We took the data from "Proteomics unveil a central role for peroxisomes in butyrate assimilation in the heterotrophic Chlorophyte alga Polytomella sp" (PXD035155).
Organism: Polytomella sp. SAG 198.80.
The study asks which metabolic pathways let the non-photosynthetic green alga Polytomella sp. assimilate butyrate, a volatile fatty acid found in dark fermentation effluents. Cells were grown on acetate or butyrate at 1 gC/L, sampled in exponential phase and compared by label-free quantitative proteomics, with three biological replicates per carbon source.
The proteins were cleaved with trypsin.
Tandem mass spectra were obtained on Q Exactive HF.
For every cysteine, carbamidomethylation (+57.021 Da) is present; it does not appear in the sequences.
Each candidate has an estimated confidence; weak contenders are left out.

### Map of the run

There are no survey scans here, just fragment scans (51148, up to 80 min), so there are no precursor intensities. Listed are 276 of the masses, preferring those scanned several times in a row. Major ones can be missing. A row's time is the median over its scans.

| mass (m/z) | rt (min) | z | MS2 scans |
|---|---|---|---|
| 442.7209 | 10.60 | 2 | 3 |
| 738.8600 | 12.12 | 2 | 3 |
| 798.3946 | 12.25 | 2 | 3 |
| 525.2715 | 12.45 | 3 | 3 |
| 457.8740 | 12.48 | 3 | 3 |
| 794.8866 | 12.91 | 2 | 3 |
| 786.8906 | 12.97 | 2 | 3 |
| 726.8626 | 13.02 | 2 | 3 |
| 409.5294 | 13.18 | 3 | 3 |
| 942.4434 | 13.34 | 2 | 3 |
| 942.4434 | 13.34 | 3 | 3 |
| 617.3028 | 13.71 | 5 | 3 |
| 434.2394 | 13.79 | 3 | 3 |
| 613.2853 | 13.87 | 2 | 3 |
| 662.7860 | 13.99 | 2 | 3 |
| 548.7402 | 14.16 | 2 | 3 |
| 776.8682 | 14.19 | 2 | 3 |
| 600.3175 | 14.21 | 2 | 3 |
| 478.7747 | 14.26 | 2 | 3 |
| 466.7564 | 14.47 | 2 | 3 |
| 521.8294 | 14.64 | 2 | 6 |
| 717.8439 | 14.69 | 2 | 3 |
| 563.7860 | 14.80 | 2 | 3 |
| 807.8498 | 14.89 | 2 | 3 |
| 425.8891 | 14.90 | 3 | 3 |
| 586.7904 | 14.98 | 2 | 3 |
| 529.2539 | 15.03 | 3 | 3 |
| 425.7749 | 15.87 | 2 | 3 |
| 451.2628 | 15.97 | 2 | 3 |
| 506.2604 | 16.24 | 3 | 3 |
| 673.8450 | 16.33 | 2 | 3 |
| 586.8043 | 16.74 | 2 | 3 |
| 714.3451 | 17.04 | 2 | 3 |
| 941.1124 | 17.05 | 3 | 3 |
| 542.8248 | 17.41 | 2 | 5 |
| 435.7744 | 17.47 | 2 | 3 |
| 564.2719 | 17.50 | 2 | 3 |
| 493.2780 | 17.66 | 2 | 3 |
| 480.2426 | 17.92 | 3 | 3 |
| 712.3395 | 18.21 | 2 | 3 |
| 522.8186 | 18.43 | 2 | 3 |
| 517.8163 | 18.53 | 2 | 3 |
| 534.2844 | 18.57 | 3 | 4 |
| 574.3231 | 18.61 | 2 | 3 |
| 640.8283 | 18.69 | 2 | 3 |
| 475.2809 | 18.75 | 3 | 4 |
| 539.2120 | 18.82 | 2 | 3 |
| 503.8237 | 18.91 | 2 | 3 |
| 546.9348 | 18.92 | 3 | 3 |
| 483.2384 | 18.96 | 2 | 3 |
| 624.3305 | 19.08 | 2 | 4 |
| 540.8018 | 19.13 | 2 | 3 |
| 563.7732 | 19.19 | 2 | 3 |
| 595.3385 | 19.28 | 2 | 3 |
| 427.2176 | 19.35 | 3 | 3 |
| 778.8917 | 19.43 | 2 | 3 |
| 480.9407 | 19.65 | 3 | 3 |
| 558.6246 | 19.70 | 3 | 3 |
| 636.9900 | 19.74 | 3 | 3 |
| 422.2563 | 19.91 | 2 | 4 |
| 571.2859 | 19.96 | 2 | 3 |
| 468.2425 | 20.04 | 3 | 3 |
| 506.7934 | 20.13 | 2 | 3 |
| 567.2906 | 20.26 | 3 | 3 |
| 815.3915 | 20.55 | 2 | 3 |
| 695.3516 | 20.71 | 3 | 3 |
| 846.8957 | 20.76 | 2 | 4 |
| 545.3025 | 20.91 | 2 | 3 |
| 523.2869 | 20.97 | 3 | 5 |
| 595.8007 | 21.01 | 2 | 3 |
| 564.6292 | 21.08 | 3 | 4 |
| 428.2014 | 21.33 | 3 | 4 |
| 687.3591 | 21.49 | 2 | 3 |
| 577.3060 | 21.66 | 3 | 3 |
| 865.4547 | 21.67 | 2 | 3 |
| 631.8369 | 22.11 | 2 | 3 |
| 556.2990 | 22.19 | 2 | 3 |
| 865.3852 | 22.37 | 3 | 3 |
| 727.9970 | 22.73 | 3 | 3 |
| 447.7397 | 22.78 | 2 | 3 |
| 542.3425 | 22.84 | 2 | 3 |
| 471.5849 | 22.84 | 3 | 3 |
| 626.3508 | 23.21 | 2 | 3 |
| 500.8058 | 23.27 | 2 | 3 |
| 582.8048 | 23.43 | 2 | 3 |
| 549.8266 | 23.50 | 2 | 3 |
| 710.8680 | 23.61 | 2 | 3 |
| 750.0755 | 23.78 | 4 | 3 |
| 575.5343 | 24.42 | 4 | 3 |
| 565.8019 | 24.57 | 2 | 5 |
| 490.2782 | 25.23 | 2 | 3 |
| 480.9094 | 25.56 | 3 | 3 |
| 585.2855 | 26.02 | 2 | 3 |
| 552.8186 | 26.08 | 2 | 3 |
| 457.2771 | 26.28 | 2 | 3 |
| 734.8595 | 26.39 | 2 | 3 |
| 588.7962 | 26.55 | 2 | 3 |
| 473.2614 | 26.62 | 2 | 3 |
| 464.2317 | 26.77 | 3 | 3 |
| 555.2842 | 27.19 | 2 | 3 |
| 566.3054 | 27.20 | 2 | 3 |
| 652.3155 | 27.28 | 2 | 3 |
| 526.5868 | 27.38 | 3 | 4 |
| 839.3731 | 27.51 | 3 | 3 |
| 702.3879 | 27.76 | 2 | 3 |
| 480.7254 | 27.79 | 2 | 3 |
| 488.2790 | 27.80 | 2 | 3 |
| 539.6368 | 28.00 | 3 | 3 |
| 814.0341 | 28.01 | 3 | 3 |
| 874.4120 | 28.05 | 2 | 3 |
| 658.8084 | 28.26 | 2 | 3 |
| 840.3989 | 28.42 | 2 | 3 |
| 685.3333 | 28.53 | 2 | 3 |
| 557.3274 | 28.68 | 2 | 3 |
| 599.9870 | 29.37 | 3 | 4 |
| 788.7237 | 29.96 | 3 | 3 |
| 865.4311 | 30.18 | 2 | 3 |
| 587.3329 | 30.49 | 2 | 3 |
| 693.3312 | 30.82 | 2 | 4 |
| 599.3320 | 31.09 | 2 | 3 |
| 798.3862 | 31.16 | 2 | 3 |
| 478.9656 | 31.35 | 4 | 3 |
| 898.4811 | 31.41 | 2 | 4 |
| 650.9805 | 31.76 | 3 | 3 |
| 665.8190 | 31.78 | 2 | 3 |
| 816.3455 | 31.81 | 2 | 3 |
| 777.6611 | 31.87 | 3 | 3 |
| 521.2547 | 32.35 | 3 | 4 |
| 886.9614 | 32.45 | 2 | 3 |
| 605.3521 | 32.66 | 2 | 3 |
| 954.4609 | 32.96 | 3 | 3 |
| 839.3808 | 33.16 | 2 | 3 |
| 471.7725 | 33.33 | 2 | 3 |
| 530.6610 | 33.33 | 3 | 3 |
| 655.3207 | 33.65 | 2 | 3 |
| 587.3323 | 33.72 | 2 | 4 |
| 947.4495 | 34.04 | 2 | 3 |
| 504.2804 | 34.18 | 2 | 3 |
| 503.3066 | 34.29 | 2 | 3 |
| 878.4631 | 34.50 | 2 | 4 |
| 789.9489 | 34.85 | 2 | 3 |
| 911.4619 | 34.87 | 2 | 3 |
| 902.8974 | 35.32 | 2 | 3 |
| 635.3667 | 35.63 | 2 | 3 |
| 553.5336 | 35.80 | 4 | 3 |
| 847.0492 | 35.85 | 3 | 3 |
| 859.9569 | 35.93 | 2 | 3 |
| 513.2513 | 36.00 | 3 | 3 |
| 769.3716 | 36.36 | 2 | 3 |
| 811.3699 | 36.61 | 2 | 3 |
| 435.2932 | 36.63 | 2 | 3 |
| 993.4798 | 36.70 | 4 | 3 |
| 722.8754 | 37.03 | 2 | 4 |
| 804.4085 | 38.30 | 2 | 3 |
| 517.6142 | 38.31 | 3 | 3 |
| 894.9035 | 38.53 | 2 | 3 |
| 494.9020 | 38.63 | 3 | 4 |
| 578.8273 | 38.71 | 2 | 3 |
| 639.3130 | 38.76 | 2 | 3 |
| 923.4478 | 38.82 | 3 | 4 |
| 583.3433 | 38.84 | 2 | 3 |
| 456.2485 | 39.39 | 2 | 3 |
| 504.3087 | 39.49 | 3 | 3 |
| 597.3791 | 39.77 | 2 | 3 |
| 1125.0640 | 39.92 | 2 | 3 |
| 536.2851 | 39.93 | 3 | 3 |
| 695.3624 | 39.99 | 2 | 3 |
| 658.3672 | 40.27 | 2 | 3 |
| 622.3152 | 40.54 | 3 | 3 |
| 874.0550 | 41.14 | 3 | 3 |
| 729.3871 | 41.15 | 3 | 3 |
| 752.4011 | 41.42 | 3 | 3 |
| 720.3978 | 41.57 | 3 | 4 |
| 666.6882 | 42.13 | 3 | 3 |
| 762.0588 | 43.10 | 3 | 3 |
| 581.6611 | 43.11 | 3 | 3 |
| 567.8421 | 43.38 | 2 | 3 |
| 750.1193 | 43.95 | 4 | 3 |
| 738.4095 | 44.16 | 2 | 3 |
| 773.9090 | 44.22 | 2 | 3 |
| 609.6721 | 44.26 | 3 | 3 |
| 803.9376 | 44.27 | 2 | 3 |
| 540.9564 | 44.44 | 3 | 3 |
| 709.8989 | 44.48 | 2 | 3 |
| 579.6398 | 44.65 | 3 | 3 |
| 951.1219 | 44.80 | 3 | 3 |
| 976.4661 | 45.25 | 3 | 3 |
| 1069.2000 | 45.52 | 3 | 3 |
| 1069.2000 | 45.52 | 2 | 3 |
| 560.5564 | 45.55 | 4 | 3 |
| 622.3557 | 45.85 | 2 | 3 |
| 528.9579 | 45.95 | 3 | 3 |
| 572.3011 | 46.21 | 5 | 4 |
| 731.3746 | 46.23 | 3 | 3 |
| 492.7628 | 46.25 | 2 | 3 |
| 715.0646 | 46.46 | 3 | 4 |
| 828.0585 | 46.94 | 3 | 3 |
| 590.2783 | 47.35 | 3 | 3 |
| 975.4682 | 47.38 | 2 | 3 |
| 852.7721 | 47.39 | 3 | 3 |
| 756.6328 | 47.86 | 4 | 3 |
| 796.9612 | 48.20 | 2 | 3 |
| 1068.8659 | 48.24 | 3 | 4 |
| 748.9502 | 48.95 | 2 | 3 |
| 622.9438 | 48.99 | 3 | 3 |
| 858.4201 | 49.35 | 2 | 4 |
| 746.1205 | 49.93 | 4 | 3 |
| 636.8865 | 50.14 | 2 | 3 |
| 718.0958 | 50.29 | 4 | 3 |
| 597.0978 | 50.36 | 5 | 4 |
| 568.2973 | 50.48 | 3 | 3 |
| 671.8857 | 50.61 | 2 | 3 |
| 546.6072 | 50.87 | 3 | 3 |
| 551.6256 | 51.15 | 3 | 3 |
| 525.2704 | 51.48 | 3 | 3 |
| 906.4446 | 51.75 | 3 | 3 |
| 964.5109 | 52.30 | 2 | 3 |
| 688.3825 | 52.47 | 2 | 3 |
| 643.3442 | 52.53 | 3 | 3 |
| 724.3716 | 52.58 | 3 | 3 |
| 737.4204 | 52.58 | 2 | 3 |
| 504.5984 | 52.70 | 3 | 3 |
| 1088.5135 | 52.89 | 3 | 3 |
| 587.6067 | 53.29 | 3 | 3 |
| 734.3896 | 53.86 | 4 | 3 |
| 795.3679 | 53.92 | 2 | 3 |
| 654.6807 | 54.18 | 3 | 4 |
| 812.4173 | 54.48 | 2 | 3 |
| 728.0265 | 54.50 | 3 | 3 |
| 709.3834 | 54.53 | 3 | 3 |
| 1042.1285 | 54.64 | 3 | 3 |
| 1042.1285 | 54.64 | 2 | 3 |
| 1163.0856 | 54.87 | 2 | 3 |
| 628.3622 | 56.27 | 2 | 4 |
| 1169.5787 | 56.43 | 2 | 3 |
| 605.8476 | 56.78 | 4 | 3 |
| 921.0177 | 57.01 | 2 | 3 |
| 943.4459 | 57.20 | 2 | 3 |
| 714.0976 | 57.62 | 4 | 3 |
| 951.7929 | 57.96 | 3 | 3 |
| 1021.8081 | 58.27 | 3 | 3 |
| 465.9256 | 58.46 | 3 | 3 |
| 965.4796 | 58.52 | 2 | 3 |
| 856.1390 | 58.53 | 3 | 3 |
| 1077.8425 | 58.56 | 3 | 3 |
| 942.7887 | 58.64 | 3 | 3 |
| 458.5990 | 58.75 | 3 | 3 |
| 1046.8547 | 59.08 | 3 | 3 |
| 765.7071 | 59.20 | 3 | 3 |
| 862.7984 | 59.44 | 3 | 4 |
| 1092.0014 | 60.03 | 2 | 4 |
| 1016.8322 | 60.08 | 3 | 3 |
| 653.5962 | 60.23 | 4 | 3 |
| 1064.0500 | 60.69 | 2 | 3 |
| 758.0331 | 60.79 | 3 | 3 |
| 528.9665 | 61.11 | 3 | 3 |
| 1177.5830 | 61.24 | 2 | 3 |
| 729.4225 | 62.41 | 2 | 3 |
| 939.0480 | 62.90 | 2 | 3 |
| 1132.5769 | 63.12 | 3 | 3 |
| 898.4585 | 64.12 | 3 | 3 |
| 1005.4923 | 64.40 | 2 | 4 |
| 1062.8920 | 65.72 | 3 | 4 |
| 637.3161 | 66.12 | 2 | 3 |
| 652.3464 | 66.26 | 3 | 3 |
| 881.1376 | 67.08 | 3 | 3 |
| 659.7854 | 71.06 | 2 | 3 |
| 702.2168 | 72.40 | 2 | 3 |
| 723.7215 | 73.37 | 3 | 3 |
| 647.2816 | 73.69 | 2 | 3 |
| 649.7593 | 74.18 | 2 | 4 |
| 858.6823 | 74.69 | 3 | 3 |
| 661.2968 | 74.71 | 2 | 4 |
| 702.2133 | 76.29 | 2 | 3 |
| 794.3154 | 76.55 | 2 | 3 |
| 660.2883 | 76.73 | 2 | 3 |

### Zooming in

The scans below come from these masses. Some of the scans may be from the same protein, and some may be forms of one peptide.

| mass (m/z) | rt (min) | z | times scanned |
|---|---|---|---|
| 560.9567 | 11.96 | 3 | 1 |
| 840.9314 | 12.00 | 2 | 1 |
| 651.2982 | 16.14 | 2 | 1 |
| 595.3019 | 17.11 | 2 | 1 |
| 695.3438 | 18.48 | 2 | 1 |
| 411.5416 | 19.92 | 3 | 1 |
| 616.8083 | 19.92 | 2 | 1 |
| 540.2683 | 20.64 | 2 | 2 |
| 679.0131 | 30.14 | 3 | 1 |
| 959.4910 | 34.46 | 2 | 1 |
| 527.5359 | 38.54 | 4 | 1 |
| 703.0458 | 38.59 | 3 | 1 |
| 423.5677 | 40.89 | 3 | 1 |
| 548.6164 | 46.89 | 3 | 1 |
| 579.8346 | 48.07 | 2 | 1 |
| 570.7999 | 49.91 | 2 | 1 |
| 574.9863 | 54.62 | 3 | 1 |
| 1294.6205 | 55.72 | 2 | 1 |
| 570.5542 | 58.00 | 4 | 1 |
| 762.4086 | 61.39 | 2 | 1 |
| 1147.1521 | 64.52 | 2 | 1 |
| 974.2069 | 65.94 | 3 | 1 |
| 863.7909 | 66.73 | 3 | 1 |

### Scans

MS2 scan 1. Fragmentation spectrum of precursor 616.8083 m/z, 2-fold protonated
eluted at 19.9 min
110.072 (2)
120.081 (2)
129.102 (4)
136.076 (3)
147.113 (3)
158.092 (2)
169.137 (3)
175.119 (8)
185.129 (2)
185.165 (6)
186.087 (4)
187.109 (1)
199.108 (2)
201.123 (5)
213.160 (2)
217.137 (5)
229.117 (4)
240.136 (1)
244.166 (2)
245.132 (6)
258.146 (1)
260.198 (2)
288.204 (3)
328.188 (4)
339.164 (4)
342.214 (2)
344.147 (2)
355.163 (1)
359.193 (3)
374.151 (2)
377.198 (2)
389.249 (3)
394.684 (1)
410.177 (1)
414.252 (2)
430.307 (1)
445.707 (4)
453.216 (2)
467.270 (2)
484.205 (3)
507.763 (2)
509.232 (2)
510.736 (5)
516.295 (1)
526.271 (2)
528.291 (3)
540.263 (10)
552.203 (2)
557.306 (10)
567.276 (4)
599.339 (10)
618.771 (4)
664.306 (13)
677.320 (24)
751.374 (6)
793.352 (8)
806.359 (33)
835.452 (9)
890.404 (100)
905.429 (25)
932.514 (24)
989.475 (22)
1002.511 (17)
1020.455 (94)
Annotated peaks: 175.119 is y1 +R, 377.198 is y3 +AM, 540.263 is y4 +Y, 677.320 is y5 +H, 339.164 is y5 2+, 806.359 is y6 +E, 905.429 is y7 +V, 453.216 is y7 2+, 1020.455 is y8 +D, 510.736 is y8 2+, 567.276 is y9 2+ +I, 213.160 is b2 +VI, 328.188 is b3 +D, 158.092 is y1-NH3, 394.684 is y6-H2O 2+, 185.165 is a2, 201.123 is internal-ID-CO, 229.117 is internal-ID, 344.147 is internal-DVE, 110.072 is imm H, 136.076 is imm Y
Candidate peptides:
1. VIDVEHYAMR, 99%
Source protein: Uncharacterized protein (PPAR00522_LOCUS1817, A0A7S0UKN2, Polytomella parva)

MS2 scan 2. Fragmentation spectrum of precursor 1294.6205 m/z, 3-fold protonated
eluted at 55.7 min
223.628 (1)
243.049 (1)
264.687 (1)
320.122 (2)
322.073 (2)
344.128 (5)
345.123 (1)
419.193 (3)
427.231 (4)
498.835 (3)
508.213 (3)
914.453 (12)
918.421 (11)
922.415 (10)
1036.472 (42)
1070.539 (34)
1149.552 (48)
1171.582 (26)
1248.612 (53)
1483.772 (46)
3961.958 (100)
Annotated peaks: 914.453 is y7, 1070.539 is y9 +GV, 1171.582 is y10 +T, 922.415 is b8, 1036.472 is b9 +N, 1149.552 is b10 +I, 1248.612 is b11 +V, 320.122 is internal-GFD
Candidate peptides:
1. LQEEHDLGNIVGFDVTTGEPMDPTITGVYDNYIVK picked at isotope +2, 60%
2. anything else, 40%
Source protein: T-complex protein 1 subunit zeta (PPAR00522_LOCUS15288, A0A7S0VF85, Polytomella parva), if the peptide is right

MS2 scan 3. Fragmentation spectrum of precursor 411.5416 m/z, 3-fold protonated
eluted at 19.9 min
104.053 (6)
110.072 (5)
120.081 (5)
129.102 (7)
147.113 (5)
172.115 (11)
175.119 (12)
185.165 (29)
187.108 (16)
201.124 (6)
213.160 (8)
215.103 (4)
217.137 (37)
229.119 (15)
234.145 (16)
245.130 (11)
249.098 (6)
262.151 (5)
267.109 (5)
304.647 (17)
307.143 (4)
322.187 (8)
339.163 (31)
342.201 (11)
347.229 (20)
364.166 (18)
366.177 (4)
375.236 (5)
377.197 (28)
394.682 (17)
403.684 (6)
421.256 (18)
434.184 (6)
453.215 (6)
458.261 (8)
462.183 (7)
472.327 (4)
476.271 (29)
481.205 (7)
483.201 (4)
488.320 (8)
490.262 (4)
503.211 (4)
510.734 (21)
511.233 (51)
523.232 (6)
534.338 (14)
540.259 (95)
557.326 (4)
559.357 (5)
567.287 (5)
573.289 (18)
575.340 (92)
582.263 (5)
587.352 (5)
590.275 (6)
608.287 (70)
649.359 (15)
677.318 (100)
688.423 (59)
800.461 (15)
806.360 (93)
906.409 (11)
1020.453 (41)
The same neutral mass as scan 1, in a different charge state and at about the same time. The peaks in common include that scan's y3, y4, y5, y5 2+, y6, y7 2+, y8 and y8 2+.
Annotated peaks: 175.119 is y1 +R, 377.197 is y3 +AM, 540.259 is y4 +Y, 677.318 is y5 +H, 339.163 is y5 2+, 806.360 is y6 +E, 403.684 is y6 2+, 453.215 is y7 2+ +V, 1020.453 is y8 +D, 510.734 is y8 2+, 213.160 is b2 +VI, 523.232 is y4-NH3, 394.682 is y6-H2O 2+, 185.165 is a2, 187.108 is internal-DV-CO, 201.124 is internal-ID-CO, 215.103 is internal-DV, 229.119 is internal-ID, 249.098 is internal-EH-H2O, 267.109 is internal-EH, 366.177 is internal-VEH, 481.205 is internal-DVEH, 104.053 is imm M, 110.072 is imm H
Candidate peptides:
1. VIDVEHYAMR, 99%
Source protein: Uncharacterized protein (PPAR00522_LOCUS1817, A0A7S0UKN2, Polytomella parva)

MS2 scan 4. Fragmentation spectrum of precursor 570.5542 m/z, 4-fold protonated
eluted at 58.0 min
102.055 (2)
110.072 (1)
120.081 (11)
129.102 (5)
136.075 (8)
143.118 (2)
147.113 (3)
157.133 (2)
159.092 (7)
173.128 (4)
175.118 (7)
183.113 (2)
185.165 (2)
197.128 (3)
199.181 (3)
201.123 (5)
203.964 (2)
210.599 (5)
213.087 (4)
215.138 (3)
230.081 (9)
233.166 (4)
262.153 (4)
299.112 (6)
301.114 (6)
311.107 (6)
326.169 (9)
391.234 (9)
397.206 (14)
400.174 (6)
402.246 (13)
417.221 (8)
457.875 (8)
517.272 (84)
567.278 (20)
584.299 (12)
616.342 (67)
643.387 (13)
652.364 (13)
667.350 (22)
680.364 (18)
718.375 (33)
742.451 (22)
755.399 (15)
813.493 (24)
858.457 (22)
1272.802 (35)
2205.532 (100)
Annotated peaks: 175.118 is y1 +R, 402.246 is y3 +NI, 517.272 is y4 +D, 616.342 is y5 +V, 858.457 is y7 +EL, 311.107 is b2 +YM(ox), 102.055 is imm E, 136.075 is imm Y
Candidate peptides:
1. YM(ox)ADKEVDKVLLELVDNIR, 90%
Source protein: Prefoldin subunit 3 (PPAR00522_LOCUS14648, A0A7S0YJW8, Polytomella parva)

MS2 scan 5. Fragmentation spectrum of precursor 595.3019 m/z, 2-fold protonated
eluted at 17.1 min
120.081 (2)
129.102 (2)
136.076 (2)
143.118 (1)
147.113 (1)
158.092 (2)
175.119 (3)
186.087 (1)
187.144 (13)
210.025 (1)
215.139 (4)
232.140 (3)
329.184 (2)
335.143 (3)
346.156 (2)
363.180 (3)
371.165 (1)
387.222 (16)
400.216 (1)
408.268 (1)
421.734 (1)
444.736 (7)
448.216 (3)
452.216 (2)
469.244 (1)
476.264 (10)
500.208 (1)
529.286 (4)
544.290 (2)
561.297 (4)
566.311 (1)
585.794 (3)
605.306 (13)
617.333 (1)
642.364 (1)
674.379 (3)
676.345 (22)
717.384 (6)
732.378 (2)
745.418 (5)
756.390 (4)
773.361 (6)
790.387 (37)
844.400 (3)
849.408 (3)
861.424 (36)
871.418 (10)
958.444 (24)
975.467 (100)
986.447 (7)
Annotated peaks: 175.119 is y1 +R, 232.140 is y2 +G, 363.180 is y3 +M, 476.264 is y4 +I, 605.306 is y5 +E, 676.345 is y6 +A, 790.387 is y7 +N, 861.424 is y8 +A, 975.467 is y9 +N, 215.139 is b2 +TL, 329.184 is b3 +N, 400.216 is b4 +A, 158.092 is y1-NH3, 346.156 is y3-NH3, 773.361 is y7-NH3, 844.400 is y8-NH3, 958.444 is y9-NH3, 187.144 is a2, 186.087 is internal-NA, 371.165 is internal-NANA
Candidate peptides:
1. TLNANAEIMGR, 99%
Source protein: T-complex protein 1 subunit zeta (PPAR00522_LOCUS15288, A0A7S0VF85, Polytomella parva)

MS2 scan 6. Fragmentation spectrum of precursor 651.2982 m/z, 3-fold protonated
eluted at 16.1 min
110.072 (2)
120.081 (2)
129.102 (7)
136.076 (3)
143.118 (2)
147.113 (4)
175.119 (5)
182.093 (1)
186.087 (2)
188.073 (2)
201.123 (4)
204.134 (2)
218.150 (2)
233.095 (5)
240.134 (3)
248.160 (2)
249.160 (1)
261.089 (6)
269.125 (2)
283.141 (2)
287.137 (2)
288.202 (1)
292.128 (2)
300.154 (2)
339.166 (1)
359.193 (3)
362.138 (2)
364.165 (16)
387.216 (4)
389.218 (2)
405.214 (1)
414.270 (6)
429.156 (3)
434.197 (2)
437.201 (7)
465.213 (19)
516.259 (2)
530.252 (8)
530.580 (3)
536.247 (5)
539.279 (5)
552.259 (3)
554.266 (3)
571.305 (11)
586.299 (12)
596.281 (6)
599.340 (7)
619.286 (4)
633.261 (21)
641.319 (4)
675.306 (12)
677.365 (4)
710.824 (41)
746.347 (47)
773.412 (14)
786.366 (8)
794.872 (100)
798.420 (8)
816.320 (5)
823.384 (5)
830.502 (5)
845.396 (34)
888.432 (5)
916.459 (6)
Annotated peaks: 175.119 is y1 +R, 387.216 is y6 2+, 675.306 is y11 2+, 710.824 is y12 2+ +A, 746.347 is y13 2+ +A, 794.872 is y14 2+ +P, 530.252 is y14 3+, 845.396 is y15 2+ +T, 261.089 is b2 +ME, 362.138 is b3 +T, 786.366 is y14-NH3 2+, 233.095 is a2, 240.134 is internal-PAA
Candidate peptides:
1. METPAACTAEDAEEIRR picked at isotope +2, 90%
Source protein: Glucosidase 2 subunit beta (PPAR00522_LOCUS2848, A0A7S0UTQ5, Polytomella parva)

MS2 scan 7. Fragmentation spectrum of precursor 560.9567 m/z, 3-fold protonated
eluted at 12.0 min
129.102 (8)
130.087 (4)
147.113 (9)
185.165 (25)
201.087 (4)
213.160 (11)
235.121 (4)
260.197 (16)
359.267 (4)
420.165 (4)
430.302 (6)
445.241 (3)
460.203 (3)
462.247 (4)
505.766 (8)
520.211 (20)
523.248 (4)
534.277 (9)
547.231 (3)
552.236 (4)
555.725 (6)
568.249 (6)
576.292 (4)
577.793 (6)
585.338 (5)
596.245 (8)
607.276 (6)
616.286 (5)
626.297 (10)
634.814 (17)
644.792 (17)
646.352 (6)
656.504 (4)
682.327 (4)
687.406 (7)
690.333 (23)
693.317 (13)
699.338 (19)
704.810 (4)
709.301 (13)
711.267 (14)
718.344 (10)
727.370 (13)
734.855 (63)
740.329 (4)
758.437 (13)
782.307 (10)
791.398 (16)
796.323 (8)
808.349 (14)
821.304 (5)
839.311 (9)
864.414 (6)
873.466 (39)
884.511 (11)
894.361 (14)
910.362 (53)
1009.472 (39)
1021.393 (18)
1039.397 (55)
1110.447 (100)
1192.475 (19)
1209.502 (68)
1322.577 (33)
Annotated peaks: 147.113 is y1 +K, 260.197 is y2 +I, 359.267 is y3 +V, 430.302 is y4 +A, 687.406 is y6 +QE, 758.437 is y7 +A, 873.466 is y8 +D, 505.766 is y9 2+ +H, 534.277 is y10 2+ +G, 577.793 is y11 2+ +S, 634.814 is y12 2+ +N, 699.338 is y13 2+ +E, 734.855 is y14 2+ +A, 791.398 is y15 2+ +L, 213.160 is b2 +VL, 129.102 is y1-H2O, 130.087 is y1-NH3, 626.297 is y12-NH3 2+, 690.333 is y13-H2O 2+, 185.165 is a2
Candidate peptides:
1. VLAENSGHDAQEAVIK, 99%
Source protein: T-complex protein 1 subunit zeta (PPAR00522_LOCUS15288, A0A7S0VF85, Polytomella parva)

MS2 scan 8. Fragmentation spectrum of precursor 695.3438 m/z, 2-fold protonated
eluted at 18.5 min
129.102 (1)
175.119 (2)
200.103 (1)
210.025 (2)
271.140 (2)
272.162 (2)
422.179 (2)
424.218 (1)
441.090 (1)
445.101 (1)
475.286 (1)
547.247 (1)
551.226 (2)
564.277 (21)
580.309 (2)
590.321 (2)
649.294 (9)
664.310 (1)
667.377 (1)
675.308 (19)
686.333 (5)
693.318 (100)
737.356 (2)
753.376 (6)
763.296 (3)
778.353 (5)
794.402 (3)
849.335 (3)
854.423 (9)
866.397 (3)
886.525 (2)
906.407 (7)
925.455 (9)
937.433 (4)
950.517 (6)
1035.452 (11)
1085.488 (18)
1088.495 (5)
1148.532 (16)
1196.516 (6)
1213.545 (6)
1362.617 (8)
Annotated peaks: 175.119 is y1 +R, 422.179 is y3 +SC, 551.226 is y4 +E, 664.310 is y5 +L, 778.353 is y6 +N, 906.407 is y7 +Q, 1035.452 is y8 +E, 1148.532 is y9 +L, 686.333 is precursor-H2O 2+
Candidate peptides:
1. QLLEQNLESCR, 99%
Source protein: Prefoldin subunit 3 (PPAR00522_LOCUS14648, A0A7S0YJW8, Polytomella parva)

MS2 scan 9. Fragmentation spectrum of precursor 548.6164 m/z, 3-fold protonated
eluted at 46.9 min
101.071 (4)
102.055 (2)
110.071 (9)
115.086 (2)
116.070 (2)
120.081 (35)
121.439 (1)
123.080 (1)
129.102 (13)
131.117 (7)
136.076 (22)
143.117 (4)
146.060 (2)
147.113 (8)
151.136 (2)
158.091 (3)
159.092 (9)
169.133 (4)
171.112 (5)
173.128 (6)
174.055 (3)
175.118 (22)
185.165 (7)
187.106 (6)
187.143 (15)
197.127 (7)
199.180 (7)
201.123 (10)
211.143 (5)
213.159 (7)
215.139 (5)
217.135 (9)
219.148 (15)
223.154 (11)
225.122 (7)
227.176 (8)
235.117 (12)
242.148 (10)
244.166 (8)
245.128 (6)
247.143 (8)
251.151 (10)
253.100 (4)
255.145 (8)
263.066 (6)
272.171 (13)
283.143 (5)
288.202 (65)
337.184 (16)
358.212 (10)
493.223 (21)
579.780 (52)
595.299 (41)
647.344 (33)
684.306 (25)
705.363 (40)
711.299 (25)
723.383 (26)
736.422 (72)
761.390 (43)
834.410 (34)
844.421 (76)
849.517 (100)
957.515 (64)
Annotated peaks: 175.118 is y1 +R, 288.202 is y2 +L, 647.344 is y5 +PFD, 761.390 is y6 +N, 579.780 is y9 2+ +HIM(ox), 242.148 is b2 +LQ, 158.091 is y1-NH3, 844.421 is y7-CH4SO, 957.515 is y8-CH4SO, 225.122 is b2-NH3, 101.071 is imm Q, 110.071 is imm H, 120.081 is imm F
Candidate peptides:
1. LQFPHIM(ox)NPFDLR, 99%
Source protein: Uncharacterized protein (PPAR00522_LOCUS1886, A0A7S0UKR1, Polytomella parva)

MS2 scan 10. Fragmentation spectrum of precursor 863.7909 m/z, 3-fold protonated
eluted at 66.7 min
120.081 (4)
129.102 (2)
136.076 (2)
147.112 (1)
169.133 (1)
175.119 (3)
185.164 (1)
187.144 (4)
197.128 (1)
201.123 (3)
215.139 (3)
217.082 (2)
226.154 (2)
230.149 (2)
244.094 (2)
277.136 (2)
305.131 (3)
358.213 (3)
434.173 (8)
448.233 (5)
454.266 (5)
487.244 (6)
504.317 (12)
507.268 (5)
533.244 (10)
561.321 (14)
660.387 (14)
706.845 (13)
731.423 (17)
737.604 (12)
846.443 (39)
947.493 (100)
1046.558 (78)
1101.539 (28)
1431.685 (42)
Annotated peaks: 175.119 is y1 +R, 448.233 is y3 +CI, 561.321 is y4 +L, 660.387 is y5 +V, 731.423 is y6 +A, 846.443 is y7 +D, 947.493 is y8 +T, 1046.558 is y9 +V, 230.149 is b2 +TK, 487.244 is b9 2+, 1101.539 is b10 +Q, 706.845 is b13-H2O 2+, 187.144 is internal-LT-CO, 197.128 is internal-LT-H2O, 201.123 is internal-LS, 215.139 is internal-LT, 217.082 is internal-SE, 244.094 is internal-DQ
Candidate peptides:
1. TKLSEDLADQLTDIVTDAVLCIR, 99%
Source protein: T-complex protein 1 subunit zeta (PPAR00522_LOCUS15288, A0A7S0VF85, Polytomella parva)

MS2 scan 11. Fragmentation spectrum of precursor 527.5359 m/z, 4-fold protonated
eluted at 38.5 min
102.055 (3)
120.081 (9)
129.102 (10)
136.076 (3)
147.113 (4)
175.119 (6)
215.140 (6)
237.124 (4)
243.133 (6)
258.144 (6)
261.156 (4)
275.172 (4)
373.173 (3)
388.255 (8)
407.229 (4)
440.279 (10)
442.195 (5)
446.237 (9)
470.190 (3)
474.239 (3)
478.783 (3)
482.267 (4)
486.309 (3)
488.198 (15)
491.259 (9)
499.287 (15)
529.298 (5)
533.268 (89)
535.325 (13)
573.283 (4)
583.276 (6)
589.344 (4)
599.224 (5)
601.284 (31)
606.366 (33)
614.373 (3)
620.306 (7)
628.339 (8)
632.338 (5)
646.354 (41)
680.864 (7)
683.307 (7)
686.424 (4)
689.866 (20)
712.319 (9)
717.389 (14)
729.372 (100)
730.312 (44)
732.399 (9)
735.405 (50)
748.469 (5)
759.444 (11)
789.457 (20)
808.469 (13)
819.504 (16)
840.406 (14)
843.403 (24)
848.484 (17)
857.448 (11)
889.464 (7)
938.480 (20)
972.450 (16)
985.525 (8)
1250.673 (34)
Annotated peaks: 175.119 is y1 +R, 446.237 is y4 +GVD, 533.268 is y5 +S, 632.338 is y6 +V, 857.448 is y8 +QP, 499.287 is b5, 646.354 is b6 +F, 759.444 is b7 +L, 1250.673 is b11, 689.866 is b12 2+ +Q, 482.267 is b5-NH3, 628.339 is b6-H2O, 680.864 is b12-H2O 2+, 491.259 is internal-SFKQ, 102.055 is imm E, 120.081 is imm F
Candidate peptides:
1. KAALDFLESFKQPVSGVDR, 99%
Source protein: T-complex protein 1 subunit zeta (PPAR00522_LOCUS15288, A0A7S0VF85, Polytomella parva)

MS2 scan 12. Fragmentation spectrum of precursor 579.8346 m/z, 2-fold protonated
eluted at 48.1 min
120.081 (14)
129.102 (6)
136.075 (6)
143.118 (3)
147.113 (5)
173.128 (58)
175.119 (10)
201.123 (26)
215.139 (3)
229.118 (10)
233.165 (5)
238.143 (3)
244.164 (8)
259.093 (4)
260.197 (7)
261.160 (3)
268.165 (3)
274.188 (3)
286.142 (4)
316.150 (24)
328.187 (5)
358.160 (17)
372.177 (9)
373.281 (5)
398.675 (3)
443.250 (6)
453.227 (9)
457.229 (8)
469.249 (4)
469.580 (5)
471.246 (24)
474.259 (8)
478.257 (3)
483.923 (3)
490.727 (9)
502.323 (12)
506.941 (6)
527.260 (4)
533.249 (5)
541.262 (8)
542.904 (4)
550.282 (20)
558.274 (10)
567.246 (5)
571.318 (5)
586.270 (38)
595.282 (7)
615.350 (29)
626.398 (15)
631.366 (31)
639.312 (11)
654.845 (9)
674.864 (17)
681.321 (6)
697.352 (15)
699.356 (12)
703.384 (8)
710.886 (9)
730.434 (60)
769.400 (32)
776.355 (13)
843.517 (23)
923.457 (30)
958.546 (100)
Annotated peaks: 147.113 is y1 +K, 260.197 is y2 +I, 373.281 is y3 +I, 502.323 is y4 +E, 631.366 is y5 +E, 730.434 is y6 +V, 843.517 is y7 +I, 958.546 is y8 +D, 201.123 is b2 +SL, 316.150 is b3 +D, 129.102 is y1-H2O, 173.128 is a2, 571.318 is precursor-NH3 2+, 229.118 is internal-LD, 259.093 is internal-EE, 328.187 is internal-DIV, 358.160 is internal-VEE, 372.177 is internal-EEI, 457.229 is internal-DIVE, 471.246 is internal-IVEE
Candidate peptides:
1. SLDIVEEIIK, 99%
Source protein: Prefoldin subunit 3 (PPAR00522_LOCUS14648, A0A7S0YJW8, Polytomella parva)

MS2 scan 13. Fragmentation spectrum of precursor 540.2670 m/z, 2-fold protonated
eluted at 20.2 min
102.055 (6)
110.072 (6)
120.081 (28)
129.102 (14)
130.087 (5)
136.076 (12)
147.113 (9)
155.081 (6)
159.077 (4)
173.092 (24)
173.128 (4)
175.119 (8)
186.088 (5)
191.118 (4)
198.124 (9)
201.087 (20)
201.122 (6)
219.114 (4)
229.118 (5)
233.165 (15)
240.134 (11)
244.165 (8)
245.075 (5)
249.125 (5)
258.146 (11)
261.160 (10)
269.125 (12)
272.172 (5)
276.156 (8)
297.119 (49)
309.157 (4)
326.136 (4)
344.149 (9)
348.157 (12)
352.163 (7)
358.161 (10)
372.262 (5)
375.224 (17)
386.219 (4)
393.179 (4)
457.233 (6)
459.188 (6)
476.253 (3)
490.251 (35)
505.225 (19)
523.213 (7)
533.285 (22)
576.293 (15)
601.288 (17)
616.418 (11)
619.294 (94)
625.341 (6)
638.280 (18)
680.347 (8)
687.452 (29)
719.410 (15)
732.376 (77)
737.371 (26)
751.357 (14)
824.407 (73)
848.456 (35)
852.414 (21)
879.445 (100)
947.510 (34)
Annotated peaks: 147.113 is y1 +K, 276.156 is y2 +E, 375.224 is y3 +V, 490.251 is y4 +D, 619.294 is y5 +E, 732.376 is y6 +I, 879.445 is y7 +F, 201.087 is b2 +AE, 348.157 is b3 +F, 129.102 is y1-H2O, 130.087 is y1-NH3, 258.146 is y2-H2O, 601.288 is y5-H2O, 173.092 is a2, 201.122 is internal-VE-CO, 229.118 is internal-VE, 233.165 is internal-FI-CO, 245.075 is internal-ED, 261.160 is internal-FI, 358.161 is internal-IED, 457.233 is internal-IEDV, 102.055 is imm E, 120.081 is imm F
Candidate peptides:
1. AEFIEDVEK, 99%
Source protein: Prefoldin subunit 3 (PPAR00522_LOCUS14648, A0A7S0YJW8, Polytomella parva)
Likely interfering peptide: AGESGFFNPR/2 at m/z 541.26, with 175.119 is y1, 272.172 is y2, 533.285 is y4, 680.347 is y5, 737.371 is y6, 824.407 is y7

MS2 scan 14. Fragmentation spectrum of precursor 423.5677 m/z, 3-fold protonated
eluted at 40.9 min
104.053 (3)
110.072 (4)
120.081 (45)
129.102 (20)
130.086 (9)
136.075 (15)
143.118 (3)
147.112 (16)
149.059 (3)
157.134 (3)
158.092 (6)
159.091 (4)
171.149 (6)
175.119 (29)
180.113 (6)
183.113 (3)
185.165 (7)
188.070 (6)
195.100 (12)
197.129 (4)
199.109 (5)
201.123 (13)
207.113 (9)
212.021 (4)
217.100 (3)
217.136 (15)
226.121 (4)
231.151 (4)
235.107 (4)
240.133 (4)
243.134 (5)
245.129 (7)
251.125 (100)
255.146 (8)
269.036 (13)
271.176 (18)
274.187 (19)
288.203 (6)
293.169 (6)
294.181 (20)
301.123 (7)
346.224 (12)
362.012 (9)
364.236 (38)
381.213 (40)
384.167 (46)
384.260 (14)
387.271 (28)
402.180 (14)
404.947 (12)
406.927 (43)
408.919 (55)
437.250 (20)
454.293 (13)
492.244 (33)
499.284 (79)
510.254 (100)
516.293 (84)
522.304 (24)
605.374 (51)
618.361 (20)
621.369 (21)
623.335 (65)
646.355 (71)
Annotated peaks: 147.112 is y1 +K, 294.181 is y2 +F, 381.213 is y3 +S, 510.254 is y4 +E, 623.335 is y5 +L, 271.176 is b3 +KAA, 384.260 is b4 +L, 499.284 is b5 +D, 646.355 is b6 +F, 129.102 is y1-H2O, 130.086 is y1-NH3, 492.244 is y4-H2O, 183.113 is b2-NH3, 618.361 is a6, 120.081 is imm F
Candidate peptides:
1. KAALDFLESFK, 99%
Source protein: T-complex protein 1 subunit zeta (PPAR00522_LOCUS15288, A0A7S0VF85, Polytomella parva)

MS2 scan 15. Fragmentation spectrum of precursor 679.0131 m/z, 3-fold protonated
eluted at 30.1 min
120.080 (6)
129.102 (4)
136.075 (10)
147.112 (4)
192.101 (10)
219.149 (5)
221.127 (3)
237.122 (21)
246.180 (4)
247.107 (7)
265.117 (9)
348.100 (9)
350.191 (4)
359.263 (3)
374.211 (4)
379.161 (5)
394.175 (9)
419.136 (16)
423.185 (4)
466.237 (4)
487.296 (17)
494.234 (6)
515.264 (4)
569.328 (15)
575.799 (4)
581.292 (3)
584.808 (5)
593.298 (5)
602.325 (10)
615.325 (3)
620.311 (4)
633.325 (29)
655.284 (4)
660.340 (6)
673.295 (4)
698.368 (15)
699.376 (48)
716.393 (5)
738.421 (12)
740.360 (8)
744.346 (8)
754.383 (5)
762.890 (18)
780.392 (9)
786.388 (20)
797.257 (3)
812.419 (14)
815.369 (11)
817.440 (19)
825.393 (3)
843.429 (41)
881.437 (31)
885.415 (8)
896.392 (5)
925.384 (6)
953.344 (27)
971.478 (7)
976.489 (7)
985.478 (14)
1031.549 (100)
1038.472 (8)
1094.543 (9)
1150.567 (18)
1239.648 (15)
Annotated peaks: 147.112 is y1 +K, 246.180 is y2 +V, 359.263 is y3 +L, 1031.549 is y9, 584.808 is y10 2+ +H, 1239.648 is y11 +A, 698.368 is y13 2+ +GV, 762.890 is y14 2+ +E, 812.419 is y15 2+ +V, 265.117 is b2 +YT, 129.102 is y1-H2O, 716.393 is y6-NH3, 575.799 is y10-H2O 2+, 754.383 is y14-NH3 2+, 247.107 is b2-H2O, 394.175 is b3-H2O, 237.122 is a2, 673.295 is internal-PNSCTI, 120.080 is imm F, 136.075 is imm Y
Candidate peptides:
1. YTFVEGVAHPNSCTILVK, 99%
Source protein: T-complex protein 1 subunit zeta (PPAR00522_LOCUS15288, A0A7S0VF85, Polytomella parva)

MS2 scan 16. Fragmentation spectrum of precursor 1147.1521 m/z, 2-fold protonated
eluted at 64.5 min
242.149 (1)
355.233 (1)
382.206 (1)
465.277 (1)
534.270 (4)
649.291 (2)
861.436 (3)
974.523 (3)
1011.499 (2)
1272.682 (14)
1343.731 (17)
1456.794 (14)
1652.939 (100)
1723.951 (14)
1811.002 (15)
Annotated peaks: 534.270 is y4, 649.291 is y5 +D, 861.436 is y7 +LV, 974.523 is y8 +L, 1272.682 is y11 +GQL, 1343.731 is y12 +A, 1456.794 is y13 +L, 1652.939 is y15 +PV, 1723.951 is y16 +A, 1811.002 is y17 +S, 242.149 is b2 +QI, 355.233 is b3 +L, 465.277 is b4-H2O
Candidate peptides:
1. QILQSAPVLAGQLLLVDEVMR, 99%
Source protein: T-complex protein 1 subunit zeta (PPAR00522_LOCUS15288, A0A7S0VF85, Polytomella parva)

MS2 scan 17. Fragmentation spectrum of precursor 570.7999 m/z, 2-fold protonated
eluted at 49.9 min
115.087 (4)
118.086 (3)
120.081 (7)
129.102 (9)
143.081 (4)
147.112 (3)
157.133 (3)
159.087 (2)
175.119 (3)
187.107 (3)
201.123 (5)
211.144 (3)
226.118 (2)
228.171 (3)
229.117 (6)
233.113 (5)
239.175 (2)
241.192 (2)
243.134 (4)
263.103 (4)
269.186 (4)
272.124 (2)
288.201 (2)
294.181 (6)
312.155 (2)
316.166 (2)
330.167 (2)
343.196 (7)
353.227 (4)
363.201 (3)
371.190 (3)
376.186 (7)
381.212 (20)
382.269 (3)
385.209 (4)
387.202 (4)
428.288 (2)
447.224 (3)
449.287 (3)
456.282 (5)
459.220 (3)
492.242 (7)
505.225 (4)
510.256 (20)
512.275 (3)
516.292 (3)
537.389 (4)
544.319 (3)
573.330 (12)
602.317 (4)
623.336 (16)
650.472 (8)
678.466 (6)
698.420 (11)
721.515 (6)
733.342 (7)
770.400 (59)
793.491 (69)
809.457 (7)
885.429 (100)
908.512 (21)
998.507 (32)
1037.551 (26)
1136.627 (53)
Relative to scan 14, this peptide measures about 128.10 Da lighter. The peaks in common include scan 14's y1, y2, y3, y4 and y5. Shifted by that mass: that scan's b3 to 143.081 (b2 here), b5 to 371.190 (b4 here).
Annotated peaks: 147.112 is y1 +K, 294.181 is y2 +F, 381.212 is y3 +S, 510.256 is y4 +E, 623.336 is y5 +L, 770.400 is y6 +F, 885.429 is y7 +D, 998.507 is y8 +L, 143.081 is b2 +AA, 371.190 is b4 +LD, 129.102 is y1-H2O, 363.201 is y3-H2O, 492.242 is y4-H2O, 115.087 is a2, 228.171 is a3, 343.196 is a4, 201.123 is internal-LD-CO, 229.117 is internal-LD, 243.134 is internal-LE, 263.103 is internal-DF, 312.155 is internal-LES-H2O, 330.167 is internal-LES, 376.186 is internal-LDF, 447.224 is internal-ALDF, 505.225 is internal-DFLE, 120.081 is imm F
Candidate peptides:
1. AALDFLESFK, 99%
Source protein: T-complex protein 1 subunit zeta (PPAR00522_LOCUS15288, A0A7S0VF85, Polytomella parva)

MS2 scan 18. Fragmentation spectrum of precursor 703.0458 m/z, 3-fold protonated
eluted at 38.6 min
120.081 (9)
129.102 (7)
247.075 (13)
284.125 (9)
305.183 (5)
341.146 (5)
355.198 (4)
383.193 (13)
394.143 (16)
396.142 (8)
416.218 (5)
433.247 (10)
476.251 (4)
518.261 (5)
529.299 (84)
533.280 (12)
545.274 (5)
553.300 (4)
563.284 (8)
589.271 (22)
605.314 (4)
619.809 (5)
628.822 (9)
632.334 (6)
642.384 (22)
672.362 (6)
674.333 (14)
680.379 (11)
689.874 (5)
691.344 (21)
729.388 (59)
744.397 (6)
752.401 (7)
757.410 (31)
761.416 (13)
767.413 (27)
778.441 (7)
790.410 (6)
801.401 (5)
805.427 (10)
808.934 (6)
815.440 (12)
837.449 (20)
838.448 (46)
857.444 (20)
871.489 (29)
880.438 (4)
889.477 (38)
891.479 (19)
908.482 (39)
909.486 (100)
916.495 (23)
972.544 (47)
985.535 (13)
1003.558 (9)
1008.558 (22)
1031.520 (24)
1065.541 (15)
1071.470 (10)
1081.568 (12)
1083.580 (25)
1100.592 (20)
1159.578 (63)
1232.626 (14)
Same neutral mass as scan 11, at another charge and at about the same time. Recurring here: that scan's b12 2+, y6 and y8.
Annotated peaks: 632.334 is y6, 729.388 is y7 +P, 857.444 is y8 +Q, 985.535 is y9 +K, 689.874 is b12 2+, 909.486 is b17 2+, 120.081 is imm F
Candidate peptides:
1. KAALDFLESFKQPVSGVDR, 90%
Source protein: T-complex protein 1 subunit zeta (PPAR00522_LOCUS15288, A0A7S0VF85, Polytomella parva)
Likely interfering peptide: FPGADTLLGPEMR/2 at m/z 702.35, with 589.271 is y5, 815.440 is y7, 916.495 is y8, 1031.520 is y9, 1159.578 is y11

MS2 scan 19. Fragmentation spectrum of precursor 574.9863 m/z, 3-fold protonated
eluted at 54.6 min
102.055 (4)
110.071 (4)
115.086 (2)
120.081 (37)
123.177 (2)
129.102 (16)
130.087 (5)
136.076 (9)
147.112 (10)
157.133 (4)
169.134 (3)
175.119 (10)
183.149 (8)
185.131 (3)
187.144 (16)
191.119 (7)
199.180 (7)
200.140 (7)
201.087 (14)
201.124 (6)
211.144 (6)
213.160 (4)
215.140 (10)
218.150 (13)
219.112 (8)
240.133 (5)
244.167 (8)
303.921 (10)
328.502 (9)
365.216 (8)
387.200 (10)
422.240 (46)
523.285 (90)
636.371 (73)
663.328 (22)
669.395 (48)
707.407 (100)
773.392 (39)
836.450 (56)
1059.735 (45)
Annotated peaks: 147.112 is y1 +K, 218.150 is y2 +A, 365.216 is y3 +F, 422.240 is y4 +G, 523.285 is y5 +T, 636.371 is y6 +L, 707.407 is y7 +A, 836.450 is y8 +E, 200.140 is b2 +AK, 669.395 is b7, 129.102 is y1-H2O, 130.087 is y1-NH3, 201.124 is y2-NH3, 187.144 is internal-LT-CO, 191.119 is internal-AF-CO, 201.087 is internal-EA, 215.140 is internal-LT, 219.112 is internal-AF, 102.055 is imm E, 120.081 is imm F
Candidate peptides:
1. AKLGVEAFAEALTGFAK, 99%
Source protein: T-complex protein 1 subunit zeta (PPAR00522_LOCUS15288, A0A7S0VF85, Polytomella parva)

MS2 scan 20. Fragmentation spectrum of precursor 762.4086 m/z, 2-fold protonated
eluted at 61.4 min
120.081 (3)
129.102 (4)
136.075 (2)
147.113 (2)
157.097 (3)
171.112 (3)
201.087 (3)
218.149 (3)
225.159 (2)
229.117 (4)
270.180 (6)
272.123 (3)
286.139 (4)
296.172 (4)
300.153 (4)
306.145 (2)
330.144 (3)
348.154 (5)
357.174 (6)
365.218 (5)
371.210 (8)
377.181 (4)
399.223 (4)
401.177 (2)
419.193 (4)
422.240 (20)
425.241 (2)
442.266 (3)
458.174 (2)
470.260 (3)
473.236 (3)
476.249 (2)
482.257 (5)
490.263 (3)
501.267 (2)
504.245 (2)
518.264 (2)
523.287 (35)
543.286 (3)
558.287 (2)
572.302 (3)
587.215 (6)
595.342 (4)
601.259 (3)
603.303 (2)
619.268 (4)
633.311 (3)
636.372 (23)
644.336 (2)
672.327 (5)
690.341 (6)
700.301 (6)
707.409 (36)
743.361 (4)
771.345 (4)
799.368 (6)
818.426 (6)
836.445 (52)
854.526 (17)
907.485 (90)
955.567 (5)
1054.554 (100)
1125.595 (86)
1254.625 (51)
Relative to scan 19, this peptide measures about 199.13 Da lighter. The peaks in common include that scan's y1, y2, y3, y4, y5, y6, y7 and y8. Moved by the same mass: that scan's b7 to 470.260 (b5 here).
Annotated peaks: 147.113 is y1 +K, 218.149 is y2 +A, 365.218 is y3 +F, 422.240 is y4 +G, 523.287 is y5 +T, 636.372 is y6 +L, 707.409 is y7 +A, 836.445 is y8 +E, 907.485 is y9 +A, 1054.554 is y10 +F, 1125.595 is y11 +A, 1254.625 is y12 +E, 171.112 is b2 +LG, 270.180 is b3 +V, 399.223 is b4 +E, 470.260 is b5 +A, 129.102 is y1-H2O, 442.266 is a5, 157.097 is internal-GV, 201.087 is internal-EA, 229.117 is internal-VE, 272.123 is internal-AEA, 286.139 is internal-GVE, 300.153 is internal-VEA, 306.145 is internal-TGF, 330.144 is internal-EAF-H2O, 348.154 is internal-EAF, 357.174 is internal-GVEA, 377.181 is internal-TGFA, 419.193 is internal-EAFA, 120.081 is imm F
Candidate peptides:
1. LGVEAFAEALTGFAK, 99%
Source protein: T-complex protein 1 subunit zeta (PPAR00522_LOCUS15288, A0A7S0VF85, Polytomella parva)

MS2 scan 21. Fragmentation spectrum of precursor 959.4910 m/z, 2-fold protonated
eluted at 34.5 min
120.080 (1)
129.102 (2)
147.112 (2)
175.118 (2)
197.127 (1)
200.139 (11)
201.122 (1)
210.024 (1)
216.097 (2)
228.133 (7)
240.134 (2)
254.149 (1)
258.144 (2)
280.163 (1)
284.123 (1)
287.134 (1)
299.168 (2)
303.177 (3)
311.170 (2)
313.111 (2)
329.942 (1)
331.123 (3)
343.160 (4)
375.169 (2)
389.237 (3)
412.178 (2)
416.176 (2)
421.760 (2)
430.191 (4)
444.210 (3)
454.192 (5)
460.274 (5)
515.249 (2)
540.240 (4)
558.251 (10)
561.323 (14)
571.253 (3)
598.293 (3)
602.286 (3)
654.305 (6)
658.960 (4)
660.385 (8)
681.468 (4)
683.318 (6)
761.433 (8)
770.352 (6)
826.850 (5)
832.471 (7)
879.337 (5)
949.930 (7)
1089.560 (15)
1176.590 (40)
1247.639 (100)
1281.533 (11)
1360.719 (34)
Annotated peaks: 147.112 is y1 +K, 389.237 is y3 +LE, 460.274 is y4 +A, 561.323 is y5 +T, 660.385 is y6 +V, 761.433 is y7 +T, 832.471 is y8 +A, 1089.560 is y10 +EQ, 1176.590 is y11 +S, 1247.639 is y12 +A, 1360.719 is y13 +I, 228.133 is b2 +NI, 343.160 is b3 +D, 430.191 is b4 +S, 558.251 is b5 +Q, 129.102 is y1-H2O, 258.144 is y2-H2O, 412.178 is b4-H2O, 540.240 is b5-H2O, 654.305 is b6-NH3, 200.139 is a2, 201.122 is internal-TV, 216.097 is internal-SQ, 313.111 is internal-DSQ-H2O, 331.123 is internal-DSQ, 416.176 is internal-ASEQ
Candidate peptides:
1. NIDSQIASEQATVTALEK, 99%
Source protein: Glucosidase 2 subunit beta (PPAR00522_LOCUS2848, A0A7S0UTQ5, Polytomella parva)

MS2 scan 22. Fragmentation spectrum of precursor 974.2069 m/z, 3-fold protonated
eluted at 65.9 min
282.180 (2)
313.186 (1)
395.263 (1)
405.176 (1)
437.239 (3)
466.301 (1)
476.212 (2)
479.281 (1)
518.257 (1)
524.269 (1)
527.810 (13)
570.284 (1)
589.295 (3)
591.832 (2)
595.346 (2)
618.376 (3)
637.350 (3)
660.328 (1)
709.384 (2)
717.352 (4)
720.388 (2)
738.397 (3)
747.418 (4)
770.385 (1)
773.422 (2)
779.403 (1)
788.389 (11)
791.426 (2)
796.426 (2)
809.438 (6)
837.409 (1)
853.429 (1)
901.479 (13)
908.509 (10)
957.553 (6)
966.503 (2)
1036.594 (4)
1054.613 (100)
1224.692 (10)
Annotated peaks: 618.376 is y6, 747.418 is y7 +E, 957.553 is y9 +PI, 479.281 is y9 2+, 1054.613 is y10 +P, 527.810 is y10 2+, 1224.692 is y12 +GL, 405.176 is b4, 476.212 is b5 +A, 589.295 is b6 +L, 717.352 is b7 +Q, 788.389 is b8 +A, 901.479 is b9 +I, 1036.594 is y10-H2O, 770.385 is b8-H2O, 282.180 is internal-AIP, 313.186 is internal-ALQ, 395.263 is internal-AIPI, 437.239 is internal-PPIE, 466.301 is internal-PIALA, 524.269 is internal-PPIES, 595.346 is internal-PIALAE, 637.350 is internal-PPIESL
Candidate peptides:
1. AFADALQAIPIALAENSGLPPIESLTAVK, 90%
Source protein: Uncharacterized protein (PPAR00522_LOCUS1817, A0A7S0UKN2, Polytomella parva)

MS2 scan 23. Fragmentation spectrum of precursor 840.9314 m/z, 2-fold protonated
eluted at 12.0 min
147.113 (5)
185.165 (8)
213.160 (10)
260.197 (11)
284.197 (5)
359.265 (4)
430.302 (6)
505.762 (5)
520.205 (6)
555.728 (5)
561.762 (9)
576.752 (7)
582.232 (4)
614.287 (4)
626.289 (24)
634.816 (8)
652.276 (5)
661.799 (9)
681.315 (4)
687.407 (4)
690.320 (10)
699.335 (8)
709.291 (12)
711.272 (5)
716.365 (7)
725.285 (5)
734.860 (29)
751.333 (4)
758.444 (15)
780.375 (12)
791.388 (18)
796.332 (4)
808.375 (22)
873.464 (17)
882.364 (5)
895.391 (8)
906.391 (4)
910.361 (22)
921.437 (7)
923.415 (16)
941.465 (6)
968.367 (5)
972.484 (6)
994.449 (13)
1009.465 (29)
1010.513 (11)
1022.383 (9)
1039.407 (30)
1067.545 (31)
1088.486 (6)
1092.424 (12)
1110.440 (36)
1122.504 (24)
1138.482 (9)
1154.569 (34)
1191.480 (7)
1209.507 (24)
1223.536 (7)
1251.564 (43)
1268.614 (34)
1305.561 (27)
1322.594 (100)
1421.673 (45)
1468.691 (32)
Same neutral mass as scan 7, in a different charge state and at about the same time. The peaks in common include scan 7's y6, y7, y8, y9 2+, y12 2+, y13 2+, y14 2+ and y15 2+.
Annotated peaks: 147.113 is y1 +K, 260.197 is y2 +I, 359.265 is y3 +V, 430.302 is y4 +A, 687.407 is y6 +QE, 758.444 is y7 +A, 873.464 is y8 +D, 1010.513 is y9 +H, 505.762 is y9 2+, 1067.545 is y10 +G, 1154.569 is y11 +S, 1268.614 is y12 +N, 634.816 is y12 2+, 699.335 is y13 2+ +E, 1468.691 is y14 +A, 734.860 is y14 2+, 791.388 is y15 2+ +L, 213.160 is b2 +VL, 284.197 is b3 +A, 923.415 is b9, 994.449 is b10 +A, 1122.504 is b11 +Q, 561.762 is b11 2+, 1251.564 is b12 +E, 626.289 is b12 2+, 1322.594 is b13 +A, 661.799 is b13 2+, 1421.673 is b14 +V, 690.320 is y13-H2O 2+, 906.391 is b9-NH3, 1305.561 is b13-NH3, 185.165 is a2
Candidate peptides:
1. VLAENSGHDAQEAVIK, 99%
Source protein: T-complex protein 1 subunit zeta (PPAR00522_LOCUS15288, A0A7S0VF85, Polytomella parva)

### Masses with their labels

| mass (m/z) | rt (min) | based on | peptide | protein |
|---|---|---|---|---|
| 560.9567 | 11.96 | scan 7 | VLAENSGHDAQEAVIK | T-complex protein 1 subunit zeta (A0A7S0VF85) |
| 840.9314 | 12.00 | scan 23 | VLAENSGHDAQEAVIK | T-complex protein 1 subunit zeta (A0A7S0VF85) |
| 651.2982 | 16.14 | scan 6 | METPAACTAEDAEEIRR picked at isotope +2 | Glucosidase 2 subunit beta (A0A7S0UTQ5) |
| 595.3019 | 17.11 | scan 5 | TLNANAEIMGR | T-complex protein 1 subunit zeta (A0A7S0VF85) |
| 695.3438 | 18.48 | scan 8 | QLLEQNLESCR | Prefoldin subunit 3 (A0A7S0YJW8) |
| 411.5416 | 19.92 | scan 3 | VIDVEHYAMR | Uncharacterized protein (A0A7S0UKN2) |
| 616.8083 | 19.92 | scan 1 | VIDVEHYAMR | Uncharacterized protein (A0A7S0UKN2) |
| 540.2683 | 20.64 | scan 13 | AEFIEDVEK | Prefoldin subunit 3 (A0A7S0YJW8) |
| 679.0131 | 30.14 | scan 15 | YTFVEGVAHPNSCTILVK | T-complex protein 1 subunit zeta (A0A7S0VF85) |
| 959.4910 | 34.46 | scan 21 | NIDSQIASEQATVTALEK | Glucosidase 2 subunit beta (A0A7S0UTQ5) |
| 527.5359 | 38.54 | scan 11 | KAALDFLESFKQPVSGVDR | T-complex protein 1 subunit zeta (A0A7S0VF85) |
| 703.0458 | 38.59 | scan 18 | KAALDFLESFKQPVSGVDR | T-complex protein 1 subunit zeta (A0A7S0VF85) |
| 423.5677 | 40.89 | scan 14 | KAALDFLESFK | T-complex protein 1 subunit zeta (A0A7S0VF85) |
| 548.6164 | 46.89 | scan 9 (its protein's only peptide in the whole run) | LQFPHIM(ox)NPFDLR | Uncharacterized protein (A0A7S0UKR1) (rests on one peptide) |
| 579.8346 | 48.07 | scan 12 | SLDIVEEIIK | Prefoldin subunit 3 (A0A7S0YJW8) |
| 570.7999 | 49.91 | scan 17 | AALDFLESFK | T-complex protein 1 subunit zeta (A0A7S0VF85) |
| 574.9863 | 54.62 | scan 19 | AKLGVEAFAEALTGFAK | T-complex protein 1 subunit zeta (A0A7S0VF85) |
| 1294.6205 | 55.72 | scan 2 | LQEEHDLGNIVGFDVTTGEPMDPTITGVYDNYIVK picked at isotope +2 (uncertain) | T-complex protein 1 subunit zeta (A0A7S0VF85), if the peptide is right |
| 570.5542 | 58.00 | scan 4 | YM(ox)ADKEVDKVLLELVDNIR | Prefoldin subunit 3 (A0A7S0YJW8) |
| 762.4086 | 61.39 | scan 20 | LGVEAFAEALTGFAK | T-complex protein 1 subunit zeta (A0A7S0VF85) |
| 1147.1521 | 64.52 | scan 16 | QILQSAPVLAGQLLLVDEVMR | T-complex protein 1 subunit zeta (A0A7S0VF85) |
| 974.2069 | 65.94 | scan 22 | AFADALQAIPIALAENSGLPPIESLTAVK | Uncharacterized protein (A0A7S0UKN2) |
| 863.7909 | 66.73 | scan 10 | TKLSEDLADQLTDIVTDAVLCIR | T-complex protein 1 subunit zeta (A0A7S0VF85) |

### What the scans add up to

- Scans 1, 3 and 22: 2 peptides of Uncharacterized protein (PPAR00522_LOCUS1817, A0A7S0UKN2, Polytomella parva). These scans cover residues 25-63 of its 124 residues.
- Scans 4, 8, 12 and 13: 4 peptides of Prefoldin subunit 3 (PPAR00522_LOCUS14648, A0A7S0YJW8, Polytomella parva). These scans cover residues 11-38, 64-73 and 122-132 of its 174 residues.
- Scans 5, 7, 10, 11, 14, 15, 16, 17, 18, 19, 20 and 23: 10 peptides of T-complex protein 1 subunit zeta (PPAR00522_LOCUS15288, A0A7S0VF85, Polytomella parva). These scans cover residues 6-16, 128-146, 159-181, 362-379, 436-468 and 505-525 of its 533 residues. Scan 2 may belong here too.
- Scans 6 and 21: 2 peptides of Glucosidase 2 subunit beta (PPAR00522_LOCUS2848, A0A7S0UTQ5, Polytomella parva). These scans cover residues 163-180 and 423-439 of its 468 residues.